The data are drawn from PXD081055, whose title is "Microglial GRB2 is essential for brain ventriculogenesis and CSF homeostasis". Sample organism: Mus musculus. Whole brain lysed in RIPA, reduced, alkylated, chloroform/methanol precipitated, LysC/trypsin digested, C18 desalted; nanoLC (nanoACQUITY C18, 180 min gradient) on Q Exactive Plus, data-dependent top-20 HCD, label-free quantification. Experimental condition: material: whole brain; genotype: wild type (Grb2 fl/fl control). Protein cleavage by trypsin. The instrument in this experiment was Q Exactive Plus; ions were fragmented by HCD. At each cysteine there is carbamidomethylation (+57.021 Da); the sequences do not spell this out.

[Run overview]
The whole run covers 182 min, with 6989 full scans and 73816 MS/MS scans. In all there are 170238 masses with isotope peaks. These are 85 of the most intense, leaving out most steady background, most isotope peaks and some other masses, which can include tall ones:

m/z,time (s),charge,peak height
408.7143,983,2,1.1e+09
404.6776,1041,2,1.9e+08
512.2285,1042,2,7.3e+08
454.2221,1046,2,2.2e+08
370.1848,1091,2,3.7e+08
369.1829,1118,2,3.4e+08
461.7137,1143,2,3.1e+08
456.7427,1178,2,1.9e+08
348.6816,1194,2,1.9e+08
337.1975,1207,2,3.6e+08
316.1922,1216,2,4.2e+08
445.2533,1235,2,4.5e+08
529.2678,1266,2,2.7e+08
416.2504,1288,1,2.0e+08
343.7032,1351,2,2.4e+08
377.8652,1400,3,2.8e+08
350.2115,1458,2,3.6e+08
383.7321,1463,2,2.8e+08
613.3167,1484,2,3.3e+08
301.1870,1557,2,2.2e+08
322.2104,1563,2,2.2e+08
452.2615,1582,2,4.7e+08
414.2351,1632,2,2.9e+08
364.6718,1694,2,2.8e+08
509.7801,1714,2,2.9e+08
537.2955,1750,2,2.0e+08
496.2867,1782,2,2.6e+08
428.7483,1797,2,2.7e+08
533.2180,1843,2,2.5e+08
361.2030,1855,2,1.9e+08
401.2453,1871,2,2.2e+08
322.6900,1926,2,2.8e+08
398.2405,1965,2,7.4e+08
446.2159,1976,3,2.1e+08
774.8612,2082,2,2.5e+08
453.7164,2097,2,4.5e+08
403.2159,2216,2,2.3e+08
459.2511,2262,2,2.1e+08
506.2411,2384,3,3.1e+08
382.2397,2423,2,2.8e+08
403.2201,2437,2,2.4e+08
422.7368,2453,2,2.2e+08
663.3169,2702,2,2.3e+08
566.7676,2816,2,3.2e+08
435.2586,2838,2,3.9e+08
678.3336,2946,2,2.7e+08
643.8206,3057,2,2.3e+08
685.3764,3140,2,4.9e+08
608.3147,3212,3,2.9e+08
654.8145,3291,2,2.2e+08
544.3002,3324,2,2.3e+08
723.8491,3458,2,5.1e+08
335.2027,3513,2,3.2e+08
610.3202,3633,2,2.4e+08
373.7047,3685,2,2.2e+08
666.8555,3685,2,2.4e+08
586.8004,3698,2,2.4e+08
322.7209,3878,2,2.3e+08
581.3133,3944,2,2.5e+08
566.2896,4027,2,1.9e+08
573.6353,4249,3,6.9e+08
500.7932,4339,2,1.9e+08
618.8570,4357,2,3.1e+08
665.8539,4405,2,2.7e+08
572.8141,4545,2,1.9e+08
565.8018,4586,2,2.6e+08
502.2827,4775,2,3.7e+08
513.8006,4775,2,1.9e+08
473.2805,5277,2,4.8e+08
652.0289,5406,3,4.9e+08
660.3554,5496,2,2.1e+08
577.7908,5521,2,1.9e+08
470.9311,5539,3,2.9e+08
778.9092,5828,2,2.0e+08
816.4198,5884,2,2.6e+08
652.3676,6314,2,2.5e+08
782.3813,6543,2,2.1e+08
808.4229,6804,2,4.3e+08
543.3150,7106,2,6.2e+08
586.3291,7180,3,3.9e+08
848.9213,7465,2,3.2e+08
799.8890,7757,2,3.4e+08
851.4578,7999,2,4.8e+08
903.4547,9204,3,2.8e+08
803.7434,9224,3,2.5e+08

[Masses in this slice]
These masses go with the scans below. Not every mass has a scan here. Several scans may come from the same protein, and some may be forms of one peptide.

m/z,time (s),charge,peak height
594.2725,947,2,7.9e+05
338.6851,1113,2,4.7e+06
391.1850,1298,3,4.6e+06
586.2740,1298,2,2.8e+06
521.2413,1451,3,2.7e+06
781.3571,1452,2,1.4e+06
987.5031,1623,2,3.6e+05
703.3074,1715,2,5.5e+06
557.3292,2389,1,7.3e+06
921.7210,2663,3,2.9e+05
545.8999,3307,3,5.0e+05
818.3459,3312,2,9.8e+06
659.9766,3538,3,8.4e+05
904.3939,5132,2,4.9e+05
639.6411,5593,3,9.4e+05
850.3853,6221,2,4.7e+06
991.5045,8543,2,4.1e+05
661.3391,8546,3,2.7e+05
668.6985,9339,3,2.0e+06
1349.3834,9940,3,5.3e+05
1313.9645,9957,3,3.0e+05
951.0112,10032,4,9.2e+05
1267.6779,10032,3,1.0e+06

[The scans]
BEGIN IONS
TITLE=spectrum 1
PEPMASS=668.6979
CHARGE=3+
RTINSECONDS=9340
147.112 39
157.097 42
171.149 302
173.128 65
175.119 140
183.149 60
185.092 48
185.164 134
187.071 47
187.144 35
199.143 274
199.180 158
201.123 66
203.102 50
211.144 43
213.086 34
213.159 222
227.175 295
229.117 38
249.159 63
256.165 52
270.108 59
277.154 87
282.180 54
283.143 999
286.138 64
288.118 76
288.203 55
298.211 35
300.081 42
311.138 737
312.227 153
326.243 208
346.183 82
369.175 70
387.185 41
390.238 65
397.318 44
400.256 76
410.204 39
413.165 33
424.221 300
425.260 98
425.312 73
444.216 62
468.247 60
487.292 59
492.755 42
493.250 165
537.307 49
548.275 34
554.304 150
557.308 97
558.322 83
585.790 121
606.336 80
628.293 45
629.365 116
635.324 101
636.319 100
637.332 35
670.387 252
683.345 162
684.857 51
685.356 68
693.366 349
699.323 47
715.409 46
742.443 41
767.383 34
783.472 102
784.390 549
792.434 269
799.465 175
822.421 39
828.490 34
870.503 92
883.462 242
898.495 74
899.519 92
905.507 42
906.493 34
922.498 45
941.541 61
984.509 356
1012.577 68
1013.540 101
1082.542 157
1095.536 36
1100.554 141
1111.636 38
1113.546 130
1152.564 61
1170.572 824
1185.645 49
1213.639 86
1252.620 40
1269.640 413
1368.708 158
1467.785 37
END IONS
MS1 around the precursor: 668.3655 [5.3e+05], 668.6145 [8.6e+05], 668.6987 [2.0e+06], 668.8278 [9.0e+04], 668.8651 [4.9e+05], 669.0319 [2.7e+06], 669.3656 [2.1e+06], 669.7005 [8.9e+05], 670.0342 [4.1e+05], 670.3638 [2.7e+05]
Proposed peptide: FYLLVVVGETVTEEHLR
Confidence: near certain
Fragment assignments: a2 = 283.14, y10 = 1170.57, b2 = 311.14, y6 = 784.39, y11 = 1269.64, y8 = 984.51, int. VV-CO = 171.15, b3 = 424.22, int. LL = 227.18, int. VV = 199.14, y7 = 883.46, int. LV = 213.16, int. LLV = 326.24, y5 = 683.35, y12 = 1368.71, int. LL-CO = 199.18, int. LVV = 312.23, y4 = 554.30, y1 = 175.12, int. LV-CO = 185.16, y9 = 1113.55, y10^2+ = 585.79, y11^2+ = 635.32, y3 = 425.26, int. YL = 277.15, int. GET = 288.12, int. LLVV = 425.31, y12^2+ M+1 = 685.36, int. TV = 201.12, int. TV-CO = 173.13, int. YLL = 390.24, int. VGE = 286.14, int. YL-CO = 249.16, y10-H2O = 1152.56, int. GET-H2O = 270.11, y2 = 288.20, int. VVG = 256.17, y12^2+ = 684.86, b4 = 537.31, int. GE = 187.07, y8^2+ = 492.76, int. VG = 157.10, int. VGET = 387.19, y11-NH3 = 1252.62, y13 = 1467.79, y9-H2O = 1095.54, int. VVV = 298.21, y9-H2O^2+ = 548.28

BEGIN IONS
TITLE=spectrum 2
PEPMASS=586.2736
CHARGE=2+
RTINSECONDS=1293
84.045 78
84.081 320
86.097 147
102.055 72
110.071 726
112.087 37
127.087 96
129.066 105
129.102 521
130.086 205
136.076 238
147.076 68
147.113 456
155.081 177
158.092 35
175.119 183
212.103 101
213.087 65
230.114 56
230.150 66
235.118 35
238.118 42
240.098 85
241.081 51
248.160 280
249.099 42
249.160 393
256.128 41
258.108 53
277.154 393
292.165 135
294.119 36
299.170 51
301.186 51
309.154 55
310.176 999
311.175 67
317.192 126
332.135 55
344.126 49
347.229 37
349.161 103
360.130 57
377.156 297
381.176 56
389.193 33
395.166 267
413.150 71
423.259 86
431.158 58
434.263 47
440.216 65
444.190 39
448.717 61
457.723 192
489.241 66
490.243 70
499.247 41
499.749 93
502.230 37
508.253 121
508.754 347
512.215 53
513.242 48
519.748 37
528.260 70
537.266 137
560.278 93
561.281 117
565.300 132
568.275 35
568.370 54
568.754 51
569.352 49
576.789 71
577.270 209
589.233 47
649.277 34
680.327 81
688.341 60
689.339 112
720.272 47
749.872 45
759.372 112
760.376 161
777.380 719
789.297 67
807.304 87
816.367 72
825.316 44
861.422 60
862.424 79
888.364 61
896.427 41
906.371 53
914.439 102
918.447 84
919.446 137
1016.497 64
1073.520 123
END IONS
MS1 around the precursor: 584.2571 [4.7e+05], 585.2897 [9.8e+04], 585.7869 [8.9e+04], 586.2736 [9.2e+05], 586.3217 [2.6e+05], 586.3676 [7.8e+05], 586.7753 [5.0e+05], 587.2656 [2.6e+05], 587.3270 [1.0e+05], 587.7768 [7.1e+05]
Proposed peptide: EQHPDMSVTK
Confidence: near certain
Fragment assignments: imm. H = 110.07, y7 = 777.38, y1-H2O = 129.10, y1 = 147.11, imm. K-NH3 = 84.08, b3-H2O = 377.16, y2 = 248.16, b3 = 395.17, precursor-H2O^2+ = 577.27, y1-NH3 = 130.09, y8^2+ = 457.72, y5 = 565.30, y7-H2O = 759.37, y8 = 914.44, b7-H2O = 807.30, b2-H2O = 240.10, y6 = 680.33, imm. E-H2O = 84.05, a1 = 102.06, y2-H2O = 230.15, y8-H2O^2+ = 448.72, int. PDMS = 431.16, a2 = 230.11, b2 = 258.11, b8-H2O = 906.37, b2-NH3 = 241.08, int. PDM = 344.13, y9-NH3^2+ = 513.24, b5-H2O = 589.23, y4 = 434.26, b6-H2O = 720.27, b7 = 825.32, y8-H2O = 896.43, y3 = 347.23, y7^2+ = 389.19

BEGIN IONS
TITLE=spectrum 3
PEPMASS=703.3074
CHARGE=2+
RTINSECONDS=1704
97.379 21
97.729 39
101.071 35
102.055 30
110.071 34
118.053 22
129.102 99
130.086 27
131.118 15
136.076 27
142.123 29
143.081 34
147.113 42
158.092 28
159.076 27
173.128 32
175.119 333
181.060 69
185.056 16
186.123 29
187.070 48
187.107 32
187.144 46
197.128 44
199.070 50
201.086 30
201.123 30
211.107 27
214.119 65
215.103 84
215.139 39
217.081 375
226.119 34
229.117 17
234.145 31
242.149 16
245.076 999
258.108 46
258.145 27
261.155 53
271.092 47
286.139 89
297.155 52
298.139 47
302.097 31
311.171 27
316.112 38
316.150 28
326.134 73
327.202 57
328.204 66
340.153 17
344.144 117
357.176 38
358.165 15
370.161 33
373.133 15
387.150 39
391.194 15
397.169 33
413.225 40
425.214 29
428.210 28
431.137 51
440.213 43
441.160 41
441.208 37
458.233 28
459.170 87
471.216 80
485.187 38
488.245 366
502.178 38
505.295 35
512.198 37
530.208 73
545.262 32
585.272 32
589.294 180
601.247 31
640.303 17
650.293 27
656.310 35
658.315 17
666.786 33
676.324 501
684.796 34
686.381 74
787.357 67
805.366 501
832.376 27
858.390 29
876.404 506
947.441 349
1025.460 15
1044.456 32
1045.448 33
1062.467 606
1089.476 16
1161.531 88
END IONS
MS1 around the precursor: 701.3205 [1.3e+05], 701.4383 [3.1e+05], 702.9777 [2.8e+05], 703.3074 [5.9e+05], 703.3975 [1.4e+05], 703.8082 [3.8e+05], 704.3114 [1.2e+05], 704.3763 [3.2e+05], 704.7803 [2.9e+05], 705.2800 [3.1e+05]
Proposed peptide: DEVDAAESTPTDR
Confidence: near certain
Fragment assignments: b2 = 245.08, y10 = 1062.47, y8 = 876.40, y6 = 676.32, y7 = 805.37, a2 = 217.08, y4 = 488.25, y9 = 947.44, y1 = 175.12, y5 = 589.29, b3 = 344.14, int. VDA = 286.14, y11 = 1161.53, b4 = 459.17, int. VD = 215.10, y4-NH3 = 471.22, b3-H2O = 326.13, b5 = 530.21, y7-H2O = 787.36, int. DA = 187.07, int. DAA = 258.11, b4-H2O = 441.16, int. DAAE = 387.15, int. VDAA = 357.18, b5-H2O = 512.20, int. AA = 143.08, y10-NH3 = 1045.45, y10-H2O = 1044.46, int. VD-CO = 187.11, b6 = 601.25, imm. E = 102.06, int. AE = 201.09, int. EV-CO = 201.12, y8-H2O = 858.39, y1-NH3 = 158.09, a3 = 316.15, int. EV-H2O = 211.11, int. DA-CO = 159.08, y6-H2O = 658.32, int. EV = 229.12, y3 = 391.19

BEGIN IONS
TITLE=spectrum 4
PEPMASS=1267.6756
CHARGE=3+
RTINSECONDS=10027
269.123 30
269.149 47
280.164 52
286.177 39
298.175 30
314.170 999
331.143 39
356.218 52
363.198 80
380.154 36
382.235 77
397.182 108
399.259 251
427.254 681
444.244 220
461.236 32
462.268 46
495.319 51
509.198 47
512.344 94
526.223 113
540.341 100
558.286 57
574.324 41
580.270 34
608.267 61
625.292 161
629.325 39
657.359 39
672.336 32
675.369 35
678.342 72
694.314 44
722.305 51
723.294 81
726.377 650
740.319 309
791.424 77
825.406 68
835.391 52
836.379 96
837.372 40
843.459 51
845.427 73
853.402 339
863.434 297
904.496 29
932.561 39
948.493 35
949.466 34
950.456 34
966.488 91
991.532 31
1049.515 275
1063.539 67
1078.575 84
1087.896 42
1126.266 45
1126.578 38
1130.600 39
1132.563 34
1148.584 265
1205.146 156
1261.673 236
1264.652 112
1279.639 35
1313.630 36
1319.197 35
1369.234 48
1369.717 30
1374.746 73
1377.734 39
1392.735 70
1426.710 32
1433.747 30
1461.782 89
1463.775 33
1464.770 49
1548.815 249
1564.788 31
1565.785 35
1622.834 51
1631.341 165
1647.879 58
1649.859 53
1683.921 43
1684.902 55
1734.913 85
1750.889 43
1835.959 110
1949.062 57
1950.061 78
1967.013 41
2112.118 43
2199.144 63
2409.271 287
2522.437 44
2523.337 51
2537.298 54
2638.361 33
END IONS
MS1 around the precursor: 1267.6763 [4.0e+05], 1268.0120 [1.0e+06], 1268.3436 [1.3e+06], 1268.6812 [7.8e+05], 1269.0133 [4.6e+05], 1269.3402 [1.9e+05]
Proposed peptide: AELILPNGQEVDIPISYLTSVSSLIVWHPANPAEK
Confidence: near certain
Fragment assignments: b3 = 314.17, b4 = 427.25, y7 = 726.38, y8 = 863.43, y22 = 2409.27, y9 = 1049.52, y10 = 1148.58, a4 = 399.26, y14 = 1548.82, y11 = 1261.67, y4 = 444.24, y30^2+ = 1631.34, int. PNGQEV = 625.29, y22^2+ = 1205.15, int. PNGQE = 526.22, y17 = 1835.96, int. PNGQ = 397.18, b5 = 540.34, a5 = 512.34, y13 = 1461.78, y16 = 1734.91, y18 M+1 = 1950.06, b8-NH3 = 791.42, y12 = 1374.75, y8-H2O = 845.43, b13 = 1392.74, y20 = 2199.14, y15 = 1647.88, y5 = 558.29, y18 = 1949.06, int. PIS-H2O = 280.16, int. ELI = 356.22, y30-NH3^2+ = 1622.83, b24-NH3 = 2523.34, y19 = 2112.12, int. PISYL = 574.32, a3 = 286.18, y6 = 629.33, int. PISYLT = 675.37, b12 = 1279.64, y24^2+ = 1319.20, int. PANPAE = 580.27, int. PISY = 461.24, int. PNG = 269.12, int. PIS = 298.18

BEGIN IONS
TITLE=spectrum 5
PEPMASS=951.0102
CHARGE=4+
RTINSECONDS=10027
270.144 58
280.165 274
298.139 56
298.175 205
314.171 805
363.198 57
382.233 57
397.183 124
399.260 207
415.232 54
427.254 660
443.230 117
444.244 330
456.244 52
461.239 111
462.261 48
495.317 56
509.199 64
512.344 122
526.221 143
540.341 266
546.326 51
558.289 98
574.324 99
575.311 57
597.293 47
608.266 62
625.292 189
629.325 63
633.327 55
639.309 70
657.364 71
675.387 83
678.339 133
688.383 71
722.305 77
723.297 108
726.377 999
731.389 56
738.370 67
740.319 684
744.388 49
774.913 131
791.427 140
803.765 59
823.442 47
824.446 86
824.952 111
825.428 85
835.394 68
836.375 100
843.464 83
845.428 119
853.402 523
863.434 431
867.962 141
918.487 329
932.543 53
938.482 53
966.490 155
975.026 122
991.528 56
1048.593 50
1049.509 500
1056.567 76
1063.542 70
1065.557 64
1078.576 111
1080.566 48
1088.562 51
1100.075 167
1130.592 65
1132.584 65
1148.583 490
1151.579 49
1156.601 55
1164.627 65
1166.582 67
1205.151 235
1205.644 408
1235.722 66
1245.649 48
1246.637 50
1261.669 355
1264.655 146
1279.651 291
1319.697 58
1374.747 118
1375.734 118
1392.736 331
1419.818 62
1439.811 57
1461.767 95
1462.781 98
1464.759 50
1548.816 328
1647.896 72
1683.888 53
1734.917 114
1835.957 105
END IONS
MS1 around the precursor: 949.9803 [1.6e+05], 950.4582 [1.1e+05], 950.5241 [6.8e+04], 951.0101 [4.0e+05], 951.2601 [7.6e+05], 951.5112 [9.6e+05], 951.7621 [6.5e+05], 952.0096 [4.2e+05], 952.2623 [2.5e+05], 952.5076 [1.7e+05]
Same neutral mass as scan 4, in a different charge state and at about the same time. The peaks in common include that scan's y10, y11, y12, y14, y15, y16, y17 and y22^2+.
Proposed peptide: AELILPNGQEVDIPISYLTSVSSLIVWHPANPAEK
Confidence: near certain
Fragment assignments: y7 = 726.38, b3 = 314.17, b4 = 427.25, y9 = 1049.51, y10 = 1148.58, y8 = 863.43, y22^2+ M+1 = 1205.64, y11 = 1261.67, b13 = 1392.74, y4 = 444.24, y17^2+ = 918.49, y14 = 1548.82, b12 = 1279.65, int. PIS-H2O = 280.17, b5 = 540.34, y22^2+ = 1205.15, a4 = 399.26, int. PIS = 298.18, int. PNGQEV = 625.29, y20^2+ = 1100.08, int. PNGQE = 526.22, y16^2+ = 867.96, b8-NH3 = 791.43, y14^2+ = 774.91, int. PNGQ = 397.18, y18^2+ = 975.03, a5 = 512.34, y8-H2O = 845.43, y12 = 1374.75, y16 = 1734.92, int. PISY = 461.24, y15^2+ M+1 = 824.95, y17 = 1835.96, int. PISYL = 574.32, y5 = 558.29, y15^2+ = 824.45, y19^2+ = 1056.57, y15 = 1647.90, b11 = 1164.63, b10 = 1065.56, y6 = 629.33, y22^3+ = 803.77, y13^2+ = 731.39, int. PAE = 298.14

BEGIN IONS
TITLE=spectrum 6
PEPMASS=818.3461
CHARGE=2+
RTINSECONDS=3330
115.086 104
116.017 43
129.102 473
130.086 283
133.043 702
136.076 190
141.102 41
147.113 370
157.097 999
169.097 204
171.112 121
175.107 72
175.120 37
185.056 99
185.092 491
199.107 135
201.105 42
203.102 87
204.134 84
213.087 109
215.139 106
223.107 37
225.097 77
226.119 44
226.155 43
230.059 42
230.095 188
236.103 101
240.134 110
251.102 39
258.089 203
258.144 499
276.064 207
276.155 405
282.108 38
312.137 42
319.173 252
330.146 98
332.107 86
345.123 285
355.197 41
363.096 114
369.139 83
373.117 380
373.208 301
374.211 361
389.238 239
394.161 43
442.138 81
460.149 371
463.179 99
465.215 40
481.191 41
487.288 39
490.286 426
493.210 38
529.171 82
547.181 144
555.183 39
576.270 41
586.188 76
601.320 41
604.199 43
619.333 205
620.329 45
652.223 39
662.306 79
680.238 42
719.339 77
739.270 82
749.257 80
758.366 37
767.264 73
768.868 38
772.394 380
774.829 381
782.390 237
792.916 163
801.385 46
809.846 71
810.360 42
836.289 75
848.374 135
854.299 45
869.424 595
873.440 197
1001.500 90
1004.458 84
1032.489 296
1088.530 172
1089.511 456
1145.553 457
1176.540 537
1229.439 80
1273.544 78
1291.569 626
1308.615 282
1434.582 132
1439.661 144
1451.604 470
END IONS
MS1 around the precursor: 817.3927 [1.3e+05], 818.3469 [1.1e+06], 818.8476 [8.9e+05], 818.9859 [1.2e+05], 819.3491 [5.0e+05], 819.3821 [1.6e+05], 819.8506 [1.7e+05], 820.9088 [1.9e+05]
Proposed peptide: SPCDSGYSYETIEK
Confidence: near certain
Fragment assignments: a2 = 157.10, imm. C(cam) = 133.04, y11 = 1291.57, y7 = 869.42, y10 = 1176.54, y2-H2O = 258.14, b2 = 185.09, y1-H2O = 129.10, y12 = 1451.60, y9 = 1089.51, y4 = 490.29, y2 = 276.16, y13^2+ = 774.83, int. PCD = 373.12, b4 = 460.15, y1 = 147.11, y8 = 1032.49, b3 = 345.12, y1-NH3 = 130.09, y3 = 389.24, y6 = 782.39, int. CD = 276.06, y5 = 619.33, int. PC = 258.09, imm. Y = 136.08, int. PC-CO = 230.10, b5 = 547.18, y12-NH3 = 1434.58, int. CDS = 363.10, int. TI = 215.14, a7 = 739.27, b5-H2O = 529.17, b4-H2O = 442.14, b7-H2O = 749.26, b11-H2O = 1229.44, b6-H2O = 586.19, b8-H2O = 836.29, b7 = 767.26, b8 = 854.30, b6 = 604.20, int. YET = 394.16, int. PCDSGY = 680.24, y5-H2O = 601.32, int. SYET = 481.19, int. YS = 251.10, int. YS-CO = 223.11

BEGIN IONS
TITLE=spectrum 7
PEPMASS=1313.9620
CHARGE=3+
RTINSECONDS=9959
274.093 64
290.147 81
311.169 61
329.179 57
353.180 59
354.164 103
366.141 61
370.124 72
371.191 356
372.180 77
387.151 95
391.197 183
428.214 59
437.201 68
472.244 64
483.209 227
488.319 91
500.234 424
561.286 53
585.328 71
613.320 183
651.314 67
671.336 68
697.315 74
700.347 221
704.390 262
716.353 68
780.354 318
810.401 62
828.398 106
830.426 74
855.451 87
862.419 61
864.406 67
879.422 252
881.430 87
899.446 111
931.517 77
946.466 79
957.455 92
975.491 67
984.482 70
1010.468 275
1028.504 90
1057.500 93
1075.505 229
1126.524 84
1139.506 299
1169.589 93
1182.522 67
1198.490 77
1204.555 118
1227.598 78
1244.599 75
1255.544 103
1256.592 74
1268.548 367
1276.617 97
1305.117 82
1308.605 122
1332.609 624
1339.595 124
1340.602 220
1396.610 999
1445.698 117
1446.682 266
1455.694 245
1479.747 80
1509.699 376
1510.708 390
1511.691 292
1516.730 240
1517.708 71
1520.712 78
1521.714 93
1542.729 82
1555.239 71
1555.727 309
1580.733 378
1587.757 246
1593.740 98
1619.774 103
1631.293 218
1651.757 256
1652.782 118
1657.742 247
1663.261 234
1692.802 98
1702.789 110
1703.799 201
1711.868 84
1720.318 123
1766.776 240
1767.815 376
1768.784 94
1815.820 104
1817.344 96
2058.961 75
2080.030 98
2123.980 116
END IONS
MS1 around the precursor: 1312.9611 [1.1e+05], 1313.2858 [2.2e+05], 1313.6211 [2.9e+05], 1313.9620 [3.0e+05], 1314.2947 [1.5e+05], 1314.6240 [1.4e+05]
Proposed peptide: LQEELSQAESTIDELKEQ(deam)VDAALGAEEMVEM(ox)LTDR isolated at M+2
Confidence: very likely
Fragment assignments: y12 = 1396.61, y12-CH4SO = 1332.61, b4 = 500.23, y13 M+1 = 1510.71, y14 = 1580.73, y13 = 1509.70, y10 = 1268.55, b3 = 371.19, y6 = 780.35, y28^2+ = 1555.73, y9 = 1139.51, y27-NH3^2+ = 1511.69, y8 = 1010.47, y26-H2O^2+ = 1446.68, y15 = 1651.76, y7 = 879.42, y29-CH4SO^2+ = 1587.76, y26^2+ = 1455.69, y16 = 1766.78, y14-CH4SO = 1516.73, y30^2+ = 1663.26, y9-CH4SO = 1075.51, b4-NH3 = 483.21, b6 = 700.35, y11 M+1 = 1340.60, y16-CH4SO M+1 = 1703.80, y3 = 391.20, b5 = 613.32, y11 = 1339.60, y10-CH4SO = 1204.56, y13-CH4SO = 1445.70, y19 = 2123.98, b8 = 899.45, y16-CH4SO = 1702.79, b7 = 828.40, b33-H2O^2+ = 1815.82, y29^2+ = 1619.77, b3-NH3 = 354.16, int. QEE = 387.15, b28-NH3^2+ = 1521.71, b9 = 1028.50, b8-H2O = 881.43, y20^2+ = 1126.52, y23^2+ = 1305.12, y2 = 290.15, y8-CH4SO = 946.47, int. EEL = 372.18, a5 = 585.33, y6-CH4SO = 716.35, y5 = 651.31, a4 = 472.24, b7-H2O = 810.40, b3-H2O = 353.18

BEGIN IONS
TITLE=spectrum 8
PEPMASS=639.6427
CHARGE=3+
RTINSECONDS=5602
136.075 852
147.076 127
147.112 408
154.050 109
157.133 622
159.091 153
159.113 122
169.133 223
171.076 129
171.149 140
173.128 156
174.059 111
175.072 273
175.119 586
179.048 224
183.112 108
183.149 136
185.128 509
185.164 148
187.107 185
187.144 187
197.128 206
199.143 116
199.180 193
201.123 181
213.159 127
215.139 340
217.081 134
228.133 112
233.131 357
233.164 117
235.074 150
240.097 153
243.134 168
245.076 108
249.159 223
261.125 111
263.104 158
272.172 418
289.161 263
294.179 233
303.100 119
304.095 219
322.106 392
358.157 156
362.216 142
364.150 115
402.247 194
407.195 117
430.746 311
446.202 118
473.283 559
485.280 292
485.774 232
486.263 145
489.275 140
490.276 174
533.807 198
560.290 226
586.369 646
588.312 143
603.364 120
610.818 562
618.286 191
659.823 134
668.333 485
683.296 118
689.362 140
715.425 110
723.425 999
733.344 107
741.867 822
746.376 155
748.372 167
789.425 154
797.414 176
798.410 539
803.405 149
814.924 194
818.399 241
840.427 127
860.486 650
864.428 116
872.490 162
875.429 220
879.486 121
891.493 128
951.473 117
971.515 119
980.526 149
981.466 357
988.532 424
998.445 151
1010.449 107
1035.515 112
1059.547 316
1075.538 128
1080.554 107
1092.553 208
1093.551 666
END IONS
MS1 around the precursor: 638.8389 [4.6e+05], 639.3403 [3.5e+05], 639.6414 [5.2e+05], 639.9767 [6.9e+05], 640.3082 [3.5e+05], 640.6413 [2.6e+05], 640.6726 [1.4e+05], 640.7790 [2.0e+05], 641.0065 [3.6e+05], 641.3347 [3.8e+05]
Proposed peptide: SSM(ox)LFDTMQHHLALNR
Confidence: near certain
Fragment assignments: y6 = 723.43, y12^2+ = 741.87, y7 = 860.49, y5 = 586.37, y1 = 175.12, y10^2+ = 610.82, y4 = 473.28, y13^2+ = 798.41, y11^2+ = 668.33, y8 = 988.53, b3 = 322.11, y7^2+ = 430.75, b2 = 175.07, y2 = 289.16, y9^2+ = 560.29, b3-H2O = 304.10, y3 = 402.25, y8-NH3^2+ = 486.26, y6^2+ = 362.22, y11-NH3^2+ = 659.82, a2 = 147.08, y8-NH3 = 971.52, int. FDT = 364.15, y12-NH3^2+ = 733.34

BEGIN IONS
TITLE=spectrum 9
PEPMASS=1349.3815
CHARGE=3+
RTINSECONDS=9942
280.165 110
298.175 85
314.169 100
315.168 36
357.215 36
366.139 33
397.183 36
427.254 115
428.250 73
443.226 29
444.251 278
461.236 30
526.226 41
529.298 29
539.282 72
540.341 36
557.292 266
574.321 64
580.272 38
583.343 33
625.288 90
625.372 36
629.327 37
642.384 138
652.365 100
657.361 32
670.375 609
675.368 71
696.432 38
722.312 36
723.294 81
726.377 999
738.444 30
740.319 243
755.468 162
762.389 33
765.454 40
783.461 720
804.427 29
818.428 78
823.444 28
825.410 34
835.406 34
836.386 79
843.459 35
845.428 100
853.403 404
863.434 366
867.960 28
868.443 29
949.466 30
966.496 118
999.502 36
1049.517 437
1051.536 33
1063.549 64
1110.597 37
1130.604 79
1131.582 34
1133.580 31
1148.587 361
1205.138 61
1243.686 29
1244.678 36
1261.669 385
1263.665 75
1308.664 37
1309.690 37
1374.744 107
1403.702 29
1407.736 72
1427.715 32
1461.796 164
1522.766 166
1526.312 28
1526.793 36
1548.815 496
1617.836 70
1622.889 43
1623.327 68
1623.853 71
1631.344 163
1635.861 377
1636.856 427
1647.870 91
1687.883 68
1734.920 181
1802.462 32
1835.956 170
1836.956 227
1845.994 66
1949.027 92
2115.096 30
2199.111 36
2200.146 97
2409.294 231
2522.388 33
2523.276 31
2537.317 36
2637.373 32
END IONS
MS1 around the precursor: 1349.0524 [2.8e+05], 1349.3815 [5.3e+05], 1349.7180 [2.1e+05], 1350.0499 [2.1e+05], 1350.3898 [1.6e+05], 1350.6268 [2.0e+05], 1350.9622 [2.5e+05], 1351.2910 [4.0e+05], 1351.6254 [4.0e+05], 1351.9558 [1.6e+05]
Proposed peptide: DKAELILPNGQEVDIPISYLTSVSSLIVWHPANPAEK isolated at M+2
Confidence: near certain
Fragment assignments: y7 = 726.38, b7 = 783.46, b6 = 670.38, y14 = 1548.82, y9 = 1049.52, b15 M+1 = 1636.86, y11 = 1261.67, b15 = 1635.86, y8 = 863.43, y10 = 1148.59, y4 = 444.25, b5 = 557.29, y22 = 2409.29, y17 M+1 = 1836.96, y16 = 1734.92, y17 = 1835.96, b14 = 1522.77, y13 = 1461.80, y30^2+ = 1631.34, a7 = 755.47, a6 = 642.38, y18-NH3^2+ = 966.50, int. AELI = 427.25, int. PIS-H2O = 280.17, y12 = 1374.74, int. AEL = 314.17, b6-H2O = 652.37, y8-H2O = 845.43, y18 = 1949.03, y15 = 1647.87, int. PIS = 298.18, b15^2+ = 818.43, b5-H2O = 539.28, b13 = 1407.74, int. PISYLT = 675.37, b15-H2O = 1617.84, y31^2+ = 1687.88, b17 = 1845.99, int. PISYL = 574.32, y22^2+ = 1205.14, int. PNGQE = 526.23, b7-H2O = 765.45, int. PANPAE = 580.27, y6 = 629.33, b12 = 1308.66, y20 = 2199.11, b3 = 315.17, int. PNGQ = 397.18, y23 = 2522.39, y24 = 2637.37, int. PISY = 461.24, a5 = 529.30, y16^2+ = 867.96

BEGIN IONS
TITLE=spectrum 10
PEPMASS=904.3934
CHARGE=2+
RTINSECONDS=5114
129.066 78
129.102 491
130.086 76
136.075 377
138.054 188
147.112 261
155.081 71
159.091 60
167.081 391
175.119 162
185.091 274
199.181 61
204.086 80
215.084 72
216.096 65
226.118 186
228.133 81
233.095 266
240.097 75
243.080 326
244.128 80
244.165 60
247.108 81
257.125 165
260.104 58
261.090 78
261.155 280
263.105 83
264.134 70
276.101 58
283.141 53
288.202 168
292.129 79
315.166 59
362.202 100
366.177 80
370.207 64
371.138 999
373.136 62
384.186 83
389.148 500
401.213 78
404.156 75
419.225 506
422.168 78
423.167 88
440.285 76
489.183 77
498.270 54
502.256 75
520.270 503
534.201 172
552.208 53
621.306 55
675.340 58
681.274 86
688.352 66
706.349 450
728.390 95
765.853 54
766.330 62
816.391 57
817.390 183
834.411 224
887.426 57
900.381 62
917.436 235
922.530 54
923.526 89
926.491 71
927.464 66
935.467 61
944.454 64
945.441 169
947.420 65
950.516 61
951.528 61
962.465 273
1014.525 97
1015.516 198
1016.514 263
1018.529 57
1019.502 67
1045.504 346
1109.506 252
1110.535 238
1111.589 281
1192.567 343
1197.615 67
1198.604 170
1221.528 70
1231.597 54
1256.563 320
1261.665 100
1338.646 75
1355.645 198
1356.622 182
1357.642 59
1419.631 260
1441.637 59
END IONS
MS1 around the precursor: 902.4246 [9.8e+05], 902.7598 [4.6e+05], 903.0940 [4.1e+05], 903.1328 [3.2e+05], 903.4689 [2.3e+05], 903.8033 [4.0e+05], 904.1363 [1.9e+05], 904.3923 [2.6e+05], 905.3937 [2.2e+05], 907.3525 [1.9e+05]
Proposed peptide: EMQYFM(ox)QQWTGTNK
Confidence: near certain
Fragment assignments: b3-H2O = 371.14, y4 = 419.23, y5 = 520.27, b3 = 389.15, y1-H2O = 129.10, y6 = 706.35, imm. Y = 136.08, y9-CH4SO = 1045.50, y10-CH4SO = 1192.57, b2-H2O = 243.08, y10 = 1256.56, y2 = 261.16, y8 = 962.47, a2 = 233.10, y1 = 147.11, y11 = 1419.63, y9 = 1109.51, y7 = 834.41, b4-H2O = 534.20, y8-NH3 = 945.44, int. QQ = 257.13, y3 = 362.20, int. MQY = 423.17, b5-H2O = 681.27, y2-NH3 = 244.13, int. QY = 292.13, y4-H2O = 401.21, b2 = 261.09, y1-NH3 = 130.09, y5-H2O = 502.26, int. M(ox)QQ = 404.16, int. QY-CO = 264.13, int. TN = 216.10, y8-H2O = 944.45, imm. W = 159.09, int. MQ = 260.10, int. M(ox)Q = 276.10, y7-H2O = 816.39, b4 = 552.21

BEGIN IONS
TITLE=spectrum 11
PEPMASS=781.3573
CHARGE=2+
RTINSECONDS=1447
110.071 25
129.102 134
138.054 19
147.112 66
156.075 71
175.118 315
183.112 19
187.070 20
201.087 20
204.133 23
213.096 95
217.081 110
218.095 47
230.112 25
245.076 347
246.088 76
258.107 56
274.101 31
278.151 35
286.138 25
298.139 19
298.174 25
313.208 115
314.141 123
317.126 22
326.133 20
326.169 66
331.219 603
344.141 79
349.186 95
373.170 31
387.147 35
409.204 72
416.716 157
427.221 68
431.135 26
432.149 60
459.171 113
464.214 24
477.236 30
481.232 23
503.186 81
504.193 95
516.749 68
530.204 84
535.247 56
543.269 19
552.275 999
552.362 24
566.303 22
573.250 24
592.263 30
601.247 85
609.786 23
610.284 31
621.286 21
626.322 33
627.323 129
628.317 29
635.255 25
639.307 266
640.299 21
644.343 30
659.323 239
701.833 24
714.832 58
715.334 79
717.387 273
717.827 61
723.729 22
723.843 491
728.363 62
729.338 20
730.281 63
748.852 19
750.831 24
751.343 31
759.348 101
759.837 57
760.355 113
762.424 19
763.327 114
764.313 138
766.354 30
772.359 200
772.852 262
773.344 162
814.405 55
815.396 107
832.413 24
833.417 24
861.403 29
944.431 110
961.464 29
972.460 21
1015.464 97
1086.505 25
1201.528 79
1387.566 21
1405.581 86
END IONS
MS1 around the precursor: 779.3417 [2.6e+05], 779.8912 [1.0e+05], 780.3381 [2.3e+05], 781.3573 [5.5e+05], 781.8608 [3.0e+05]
Relative to scan 3, this peptide measures about 156.10 Da heavier. Shared peaks include scan 3's b2, b3, b4, b5, b6 and y1. Moved by the same mass: scan 3's y4 to 644.34 (y5 here), y6 to 832.41 (y7 here), y7 to 961.46 (y8 here).
Proposed peptide: DEVDAAESTPTDRR
Confidence: near certain
Fragment assignments: y10^2+ = 552.28, y2 = 331.22, y13^2+ = 723.84, b2 = 245.08, y1 = 175.12, precursor-NH3^2+ = 772.85, y12^2+ = 659.32, precursor-H2O^2+ = 772.36, y7^2+ = 416.72, y5-NH3 = 627.32, y2-H2O = 313.21, b4 = 459.17, a2 = 217.08, y8-NH3 = 944.43, y7-NH3 = 815.40, y9-NH3 = 1015.46, b6 = 601.25, b5 = 530.20, y11-NH3 = 1201.53, y13-NH3^2+ = 715.33, b3 = 344.14, y9^2+ = 516.75, b7 = 730.28, y6-NH3 = 728.36, y13-H2O^2+ = 714.83, int. DAA = 258.11, y7-H2O = 814.41, int. DAAE = 387.15, y11^2+ M+1 = 610.28, y5 = 644.34, y8 = 961.46, y10-NH3 = 1086.51, int. VDA = 286.14, a6 = 573.25, y7 = 832.41, y7 M+1 = 833.42, y11^2+ = 609.79, y8^2+ = 481.23, int. AE = 201.09, b3-H2O = 326.13, int. DA = 187.07, y10-H2O^2+ = 543.27

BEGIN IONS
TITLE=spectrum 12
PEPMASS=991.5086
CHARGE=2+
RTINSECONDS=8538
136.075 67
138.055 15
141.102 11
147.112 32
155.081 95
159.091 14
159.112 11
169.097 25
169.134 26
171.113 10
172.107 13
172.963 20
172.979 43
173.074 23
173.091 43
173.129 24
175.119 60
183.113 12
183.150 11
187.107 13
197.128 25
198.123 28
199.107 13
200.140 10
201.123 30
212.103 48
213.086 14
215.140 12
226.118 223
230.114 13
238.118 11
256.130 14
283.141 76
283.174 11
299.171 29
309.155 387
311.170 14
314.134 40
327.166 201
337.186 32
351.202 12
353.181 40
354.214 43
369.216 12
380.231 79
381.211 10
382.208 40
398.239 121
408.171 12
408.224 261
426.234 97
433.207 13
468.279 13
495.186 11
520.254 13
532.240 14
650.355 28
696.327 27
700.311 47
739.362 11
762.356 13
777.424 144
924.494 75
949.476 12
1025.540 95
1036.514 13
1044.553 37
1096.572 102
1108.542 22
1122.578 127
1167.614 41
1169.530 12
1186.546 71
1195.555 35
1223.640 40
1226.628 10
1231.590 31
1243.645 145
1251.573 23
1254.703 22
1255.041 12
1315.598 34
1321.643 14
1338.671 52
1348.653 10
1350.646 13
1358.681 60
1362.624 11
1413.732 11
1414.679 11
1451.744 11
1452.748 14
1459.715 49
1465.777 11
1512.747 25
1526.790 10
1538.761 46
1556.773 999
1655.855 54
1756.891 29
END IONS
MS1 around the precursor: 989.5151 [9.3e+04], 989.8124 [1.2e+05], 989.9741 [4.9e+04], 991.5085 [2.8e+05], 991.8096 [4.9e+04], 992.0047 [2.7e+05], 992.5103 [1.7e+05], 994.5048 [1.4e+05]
Proposed peptide: PGATVPTDFATFPSSAFLR
Confidence: near certain
Fragment assignments: y14 = 1556.77, b4-H2O = 309.16, b5-H2O = 408.22, b3 = 226.12, b4 = 327.17, y11 = 1243.65, y7 = 777.42, a5 = 398.24, y10 = 1096.57, b5 = 426.23, y9 = 1025.54, b2 = 155.08, y8 = 924.49, y12 = 1358.68, y1 = 175.12, y15 = 1655.86, y13 = 1459.72, int. GAT-H2O = 212.10, y14-H2O = 1538.76, int. AT = 173.09, int. PTD = 314.13, int. TV = 201.12, y16 = 1756.89, a4 = 299.17, a3 = 198.12, int. VP-CO = 169.13, int. VP = 197.13, int. TV-CO = 173.13, int. PTDFA = 532.24, int. PT = 199.11, int. GAT = 230.11, int. TFPS = 433.21, int. ATVP = 369.22, int. TV-H2O = 183.11, b8 = 739.36, y11-NH3 = 1226.63, int. PT-CO = 171.11

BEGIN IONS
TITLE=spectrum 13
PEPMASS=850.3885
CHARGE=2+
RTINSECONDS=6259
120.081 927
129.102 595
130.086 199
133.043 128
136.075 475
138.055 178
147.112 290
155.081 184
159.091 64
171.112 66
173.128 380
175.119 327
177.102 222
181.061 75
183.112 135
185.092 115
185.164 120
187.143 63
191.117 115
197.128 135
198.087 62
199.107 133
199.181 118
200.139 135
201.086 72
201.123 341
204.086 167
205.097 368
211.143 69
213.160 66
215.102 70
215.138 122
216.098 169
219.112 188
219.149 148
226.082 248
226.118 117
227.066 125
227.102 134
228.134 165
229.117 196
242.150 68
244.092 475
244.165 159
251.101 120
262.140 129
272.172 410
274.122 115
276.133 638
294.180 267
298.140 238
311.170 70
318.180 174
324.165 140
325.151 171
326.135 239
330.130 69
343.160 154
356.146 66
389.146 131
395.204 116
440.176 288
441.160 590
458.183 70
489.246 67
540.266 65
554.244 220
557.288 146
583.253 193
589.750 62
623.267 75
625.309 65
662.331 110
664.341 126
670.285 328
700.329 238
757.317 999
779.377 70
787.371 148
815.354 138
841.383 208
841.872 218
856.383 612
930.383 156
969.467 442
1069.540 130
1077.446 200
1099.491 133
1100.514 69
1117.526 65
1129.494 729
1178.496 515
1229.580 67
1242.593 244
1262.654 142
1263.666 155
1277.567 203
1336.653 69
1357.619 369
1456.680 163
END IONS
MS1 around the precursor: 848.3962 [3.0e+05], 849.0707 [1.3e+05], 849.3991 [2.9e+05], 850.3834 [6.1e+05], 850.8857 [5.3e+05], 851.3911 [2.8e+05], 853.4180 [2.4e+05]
Proposed peptide: QDVDLCLVSSCEFK
Confidence: near certain
Fragment assignments: y6 = 757.32, imm. F = 120.08, y9 = 1129.49, y7 = 856.38, y1-H2O = 129.10, b4-NH3 = 441.16, b2 = 244.09, y8 = 969.47, y11 = 1357.62, int. DL-CO = 201.12, y5 = 670.29, y1 = 147.11, b4-H2O = 440.18, y2 = 294.18, b2-H2O = 226.08, y10 = 1242.59, b3-NH3 = 326.14, b5-NH3 = 554.24, precursor-NH3^2+ = 841.87, precursor-H2O^2+ = 841.38, y1-NH3 = 130.09, int. DL = 229.12, y4 = 583.25, b3-H2O = 325.15, a2 = 216.10, y12 = 1456.68, b3 = 343.16, int. DLC = 389.15, imm. C(cam) = 133.04, b2-NH3 = 227.07, int. LV-CO = 185.16, int. LC = 274.12, b4 = 458.18, int. DV = 215.10, int. DVD = 330.13, int. LV = 213.16, b10 = 1117.53

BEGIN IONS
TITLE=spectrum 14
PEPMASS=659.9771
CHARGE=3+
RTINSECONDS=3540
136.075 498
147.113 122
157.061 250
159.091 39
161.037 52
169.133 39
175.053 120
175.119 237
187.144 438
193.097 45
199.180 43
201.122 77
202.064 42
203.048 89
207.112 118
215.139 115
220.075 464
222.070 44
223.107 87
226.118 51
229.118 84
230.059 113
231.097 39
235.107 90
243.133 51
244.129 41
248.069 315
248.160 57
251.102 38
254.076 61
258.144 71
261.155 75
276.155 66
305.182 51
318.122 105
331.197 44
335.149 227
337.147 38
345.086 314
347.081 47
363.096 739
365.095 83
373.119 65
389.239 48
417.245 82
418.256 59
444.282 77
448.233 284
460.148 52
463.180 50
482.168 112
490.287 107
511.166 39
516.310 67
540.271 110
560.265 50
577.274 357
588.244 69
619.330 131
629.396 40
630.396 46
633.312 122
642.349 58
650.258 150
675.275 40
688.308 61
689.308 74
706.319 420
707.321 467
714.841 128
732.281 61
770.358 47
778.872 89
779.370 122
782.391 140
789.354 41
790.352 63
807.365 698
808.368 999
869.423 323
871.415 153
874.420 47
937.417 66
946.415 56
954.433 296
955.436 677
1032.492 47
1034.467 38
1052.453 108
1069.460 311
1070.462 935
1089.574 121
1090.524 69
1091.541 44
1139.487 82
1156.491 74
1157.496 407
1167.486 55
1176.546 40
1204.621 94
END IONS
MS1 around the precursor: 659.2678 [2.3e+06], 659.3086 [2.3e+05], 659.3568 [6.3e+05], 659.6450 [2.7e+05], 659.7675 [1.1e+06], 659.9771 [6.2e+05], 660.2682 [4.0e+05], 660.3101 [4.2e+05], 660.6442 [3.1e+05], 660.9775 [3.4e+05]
Against scan 6, the neutral mass is about 342.23 Da heavier. Shared peaks include that scan's y2, y3, y4, y5, y6, y7, y8 and y10.
Proposed peptide: TIKSPCDSGYSYETIEK
Confidence: very likely
Fragment assignments: imm. Y = 136.08, a2 = 187.14, y7 = 869.42, y6 = 782.39, y5 = 619.33, y1 = 147.11, b2 = 215.14, y4 = 490.29, y2-H2O = 258.14, y2 = 276.16, y3 = 389.24, y8 = 1032.49, y10 = 1176.55
Likely co-fragmented peptide: CSDFTEEICR, charge 2, m/z 658.77; its peaks: y1 = 175.12, b2 = 248.07, y2 = 335.15, b3 = 363.10, y3 = 448.23, y4 = 577.27, y5 = 706.32, y6 = 807.37, y7 = 954.43, y8 = 1069.46, y9 = 1156.49

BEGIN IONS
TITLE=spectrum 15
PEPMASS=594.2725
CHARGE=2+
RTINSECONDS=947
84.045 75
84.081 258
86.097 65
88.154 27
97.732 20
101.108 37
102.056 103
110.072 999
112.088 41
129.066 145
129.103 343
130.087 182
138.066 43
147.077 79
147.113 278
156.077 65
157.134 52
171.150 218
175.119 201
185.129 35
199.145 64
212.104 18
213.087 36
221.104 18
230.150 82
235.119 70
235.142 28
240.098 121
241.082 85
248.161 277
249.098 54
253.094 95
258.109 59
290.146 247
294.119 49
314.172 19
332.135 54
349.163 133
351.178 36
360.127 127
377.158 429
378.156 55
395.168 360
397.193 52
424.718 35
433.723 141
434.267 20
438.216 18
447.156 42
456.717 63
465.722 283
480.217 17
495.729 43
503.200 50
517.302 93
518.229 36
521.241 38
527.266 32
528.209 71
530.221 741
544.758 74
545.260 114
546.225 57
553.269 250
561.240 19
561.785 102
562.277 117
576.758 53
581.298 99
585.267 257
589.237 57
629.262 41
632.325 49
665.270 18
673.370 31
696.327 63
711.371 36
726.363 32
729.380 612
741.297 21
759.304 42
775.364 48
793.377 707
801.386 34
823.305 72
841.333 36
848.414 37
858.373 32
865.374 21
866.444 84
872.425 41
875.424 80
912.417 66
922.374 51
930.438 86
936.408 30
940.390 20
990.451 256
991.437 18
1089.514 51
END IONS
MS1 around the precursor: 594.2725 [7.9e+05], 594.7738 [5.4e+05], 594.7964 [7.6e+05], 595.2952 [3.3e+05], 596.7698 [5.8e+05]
Against scan 2, this peptide measures about 16.00 Da heavier. Shared peaks include that scan's b2, b3, y1 and y2. Moved by the same mass, divided by the ion's charge: that scan's y5 to 581.30, y6 to 696.33, y7 to 793.38, y7^2+ to 397.19, y8 to 930.44.
Proposed peptide: EQHPDM(ox)SVTK
Confidence: near certain
Fragment assignments: imm. H = 110.07, y7 = 793.38, y7-CH4SO = 729.38, b3-H2O = 377.16, b3 = 395.17, y1-H2O = 129.10, y8^2+ = 465.72, y1 = 147.11, y2 = 248.16, imm. K-NH3 = 84.08, precursor-H2O^2+ = 585.27, y1-NH3 = 130.09, y8-CH4SO^2+ = 433.72, b2-H2O = 240.10, precursor-CH4SO^2+ = 562.28, a1 = 102.06, y5 = 581.30, y5-CH4SO = 517.30, y8 = 930.44, b2-NH3 = 241.08, y8-CH4SO = 866.44, y2-H2O = 230.15, imm. E-H2O = 84.05, b7-H2O = 823.31, int. HP = 235.12, y8-H2O^2+ = 456.72, y6 = 696.33, b2 = 258.11, b5-H2O = 589.24, int. PDM(ox)SV = 546.23, y7^2+ = 397.19, b8-H2O = 922.37, y6-CH4SO = 632.33, y7-H2O = 775.36, int. PDM(ox)S = 447.16, y9-NH3^2+ = 521.24, imm. K = 101.11, int. PD = 213.09, b8 = 940.39
Likely co-fragmented peptide: VVDSDRPEGSK, charge 2, m/z 594.80; its peaks: b2 = 199.15, b3 = 314.17, y8 = 875.42, y9 = 990.45, y10 = 1089.51

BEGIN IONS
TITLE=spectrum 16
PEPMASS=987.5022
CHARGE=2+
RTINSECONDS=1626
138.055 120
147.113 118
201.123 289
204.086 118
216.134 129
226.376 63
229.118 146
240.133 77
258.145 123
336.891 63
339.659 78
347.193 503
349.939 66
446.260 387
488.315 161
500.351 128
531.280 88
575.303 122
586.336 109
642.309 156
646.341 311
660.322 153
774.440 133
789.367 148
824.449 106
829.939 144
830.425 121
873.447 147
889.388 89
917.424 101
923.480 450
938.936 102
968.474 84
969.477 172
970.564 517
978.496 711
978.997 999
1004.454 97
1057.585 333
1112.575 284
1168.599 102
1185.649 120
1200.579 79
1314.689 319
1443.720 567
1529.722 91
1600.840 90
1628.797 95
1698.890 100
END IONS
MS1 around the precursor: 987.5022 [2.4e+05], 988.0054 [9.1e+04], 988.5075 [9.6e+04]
Proposed peptide: EVSSKEEQSPVKAEVAEK
Confidence: near certain
Fragment assignments: precursor-NH3^2+ = 979.00, precursor-H2O^2+ = 978.50, y13 = 1443.72, y9 = 970.56, y3 = 347.19, y4 = 446.26, y10 = 1057.59, y12 = 1314.69, y6 = 646.34, a2 = 201.12, b6-H2O = 642.31, b6 = 660.32, b7 = 789.37, y16^2+ = 873.45, b2 = 229.12, y15^2+ = 829.94, y7 = 774.44, int. SK = 216.13, y2-H2O = 258.15, y5 = 575.30, y11 = 1185.65, y1 = 147.11, b8 = 917.42, b9 = 1004.45, b5 = 531.28, b11 = 1200.58

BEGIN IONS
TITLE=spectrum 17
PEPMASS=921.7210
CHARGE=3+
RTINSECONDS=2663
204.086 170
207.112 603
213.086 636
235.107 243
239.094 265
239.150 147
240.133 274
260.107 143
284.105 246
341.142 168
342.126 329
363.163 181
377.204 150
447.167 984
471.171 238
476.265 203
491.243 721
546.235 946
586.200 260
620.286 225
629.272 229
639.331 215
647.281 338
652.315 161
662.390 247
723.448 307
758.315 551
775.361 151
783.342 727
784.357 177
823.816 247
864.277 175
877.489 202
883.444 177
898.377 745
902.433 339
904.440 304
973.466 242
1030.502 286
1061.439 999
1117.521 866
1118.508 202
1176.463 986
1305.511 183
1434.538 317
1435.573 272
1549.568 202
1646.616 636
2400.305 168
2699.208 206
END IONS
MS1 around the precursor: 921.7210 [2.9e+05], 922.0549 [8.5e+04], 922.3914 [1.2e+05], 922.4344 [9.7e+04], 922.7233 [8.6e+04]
Proposed peptide: AYQKPENAAGSPDEEDYDYESQEK
Confidence: near certain
Fragment assignments: y8 = 1061.44, y9 = 1176.46, b11 = 1117.52, y7 = 898.38, y6 = 783.34, y4 = 491.24, int. PD = 213.09, y13 = 1646.62, a2 = 207.11, b8 = 902.43, int. PDE = 342.13, y11 = 1434.54, b10 = 1030.50, int. PDEED = 586.20, y13^2+ = 823.82, b2 = 235.11, b9 = 973.47, int. PDEE = 471.17, y5 = 620.29, y12 = 1549.57, y10 = 1305.51, b3 = 363.16, int. PEN = 341.14

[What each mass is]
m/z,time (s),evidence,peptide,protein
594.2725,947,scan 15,EQHPDM(ox)SVTK,Epb41l3 (or a close relative)
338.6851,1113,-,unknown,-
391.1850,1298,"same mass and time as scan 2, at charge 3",EQHPDMSVTK,Epb41l3 (or a close relative)
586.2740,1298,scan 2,EQHPDMSVTK,Epb41l3 (or a close relative)
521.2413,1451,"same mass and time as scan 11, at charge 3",DEVDAAESTPTDRR,Epb41l3
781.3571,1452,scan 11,DEVDAAESTPTDRR,Epb41l3
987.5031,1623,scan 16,EVSSKEEQSPVKAEVAEK,Map1b
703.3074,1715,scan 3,DEVDAAESTPTDR,Epb41l3
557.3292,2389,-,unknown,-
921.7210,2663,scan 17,AYQKPENAAGSPDEEDYDYESQEK,Map1b
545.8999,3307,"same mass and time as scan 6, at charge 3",SPCDSGYSYETIEK,Map1b
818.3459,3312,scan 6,SPCDSGYSYETIEK,Map1b
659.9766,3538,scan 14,TIKSPCDSGYSYETIEK,Map1b
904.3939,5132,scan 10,EMQYFM(ox)QQWTGTNK,Map1b
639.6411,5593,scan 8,SSM(ox)LFDTMQHHLALNR,Map1b
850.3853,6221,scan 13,QDVDLCLVSSCEFK,Map1b
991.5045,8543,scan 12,PGATVPTDFATFPSSAFLR,Dctn1
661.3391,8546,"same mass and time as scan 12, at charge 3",PGATVPTDFATFPSSAFLR,Dctn1
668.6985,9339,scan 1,FYLLVVVGETVTEEHLR,Map1b
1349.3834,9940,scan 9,DKAELILPNGQEVDIPISYLTSVSSLIVWHPANPAEK isolated at M+2,Map1b
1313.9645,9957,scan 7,LQEELSQAESTIDELKEQ(deam)VDAALGAEEMVEM(ox)LTDR isolated at M+2,Dctn1
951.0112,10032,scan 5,AELILPNGQEVDIPISYLTSVSSLIVWHPANPAEK,Map1b
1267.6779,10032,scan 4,AELILPNGQEVDIPISYLTSVSSLIVWHPANPAEK,Map1b

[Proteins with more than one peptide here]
- Scans 1, 4, 5, 6, 8, 9, 10, 13, 14, 16 and 17: 10 peptides of Microtubule-associated protein 1B (Map1b, P14873). These scans cover residues 37-53, 433-483, 606-623, 1830-1845, 1867-1890, 1908-1924 and 2074-2087 of its 2464 residues.
- Scans 2, 3, 11 and 15: 3 peptides of Band 4.1-like protein 3 (Epb41l3, Q9WV92). These scans cover residues 717-730 and 904-913 of its 929 residues. 1 of the peptides could also come from a close relative.
- Scans 7 and 12: 2 peptides of Dynactin subunit 1 (Dctn1, O08788). These scans cover residues 412-446 and 1218-1236 of its 1281 residues.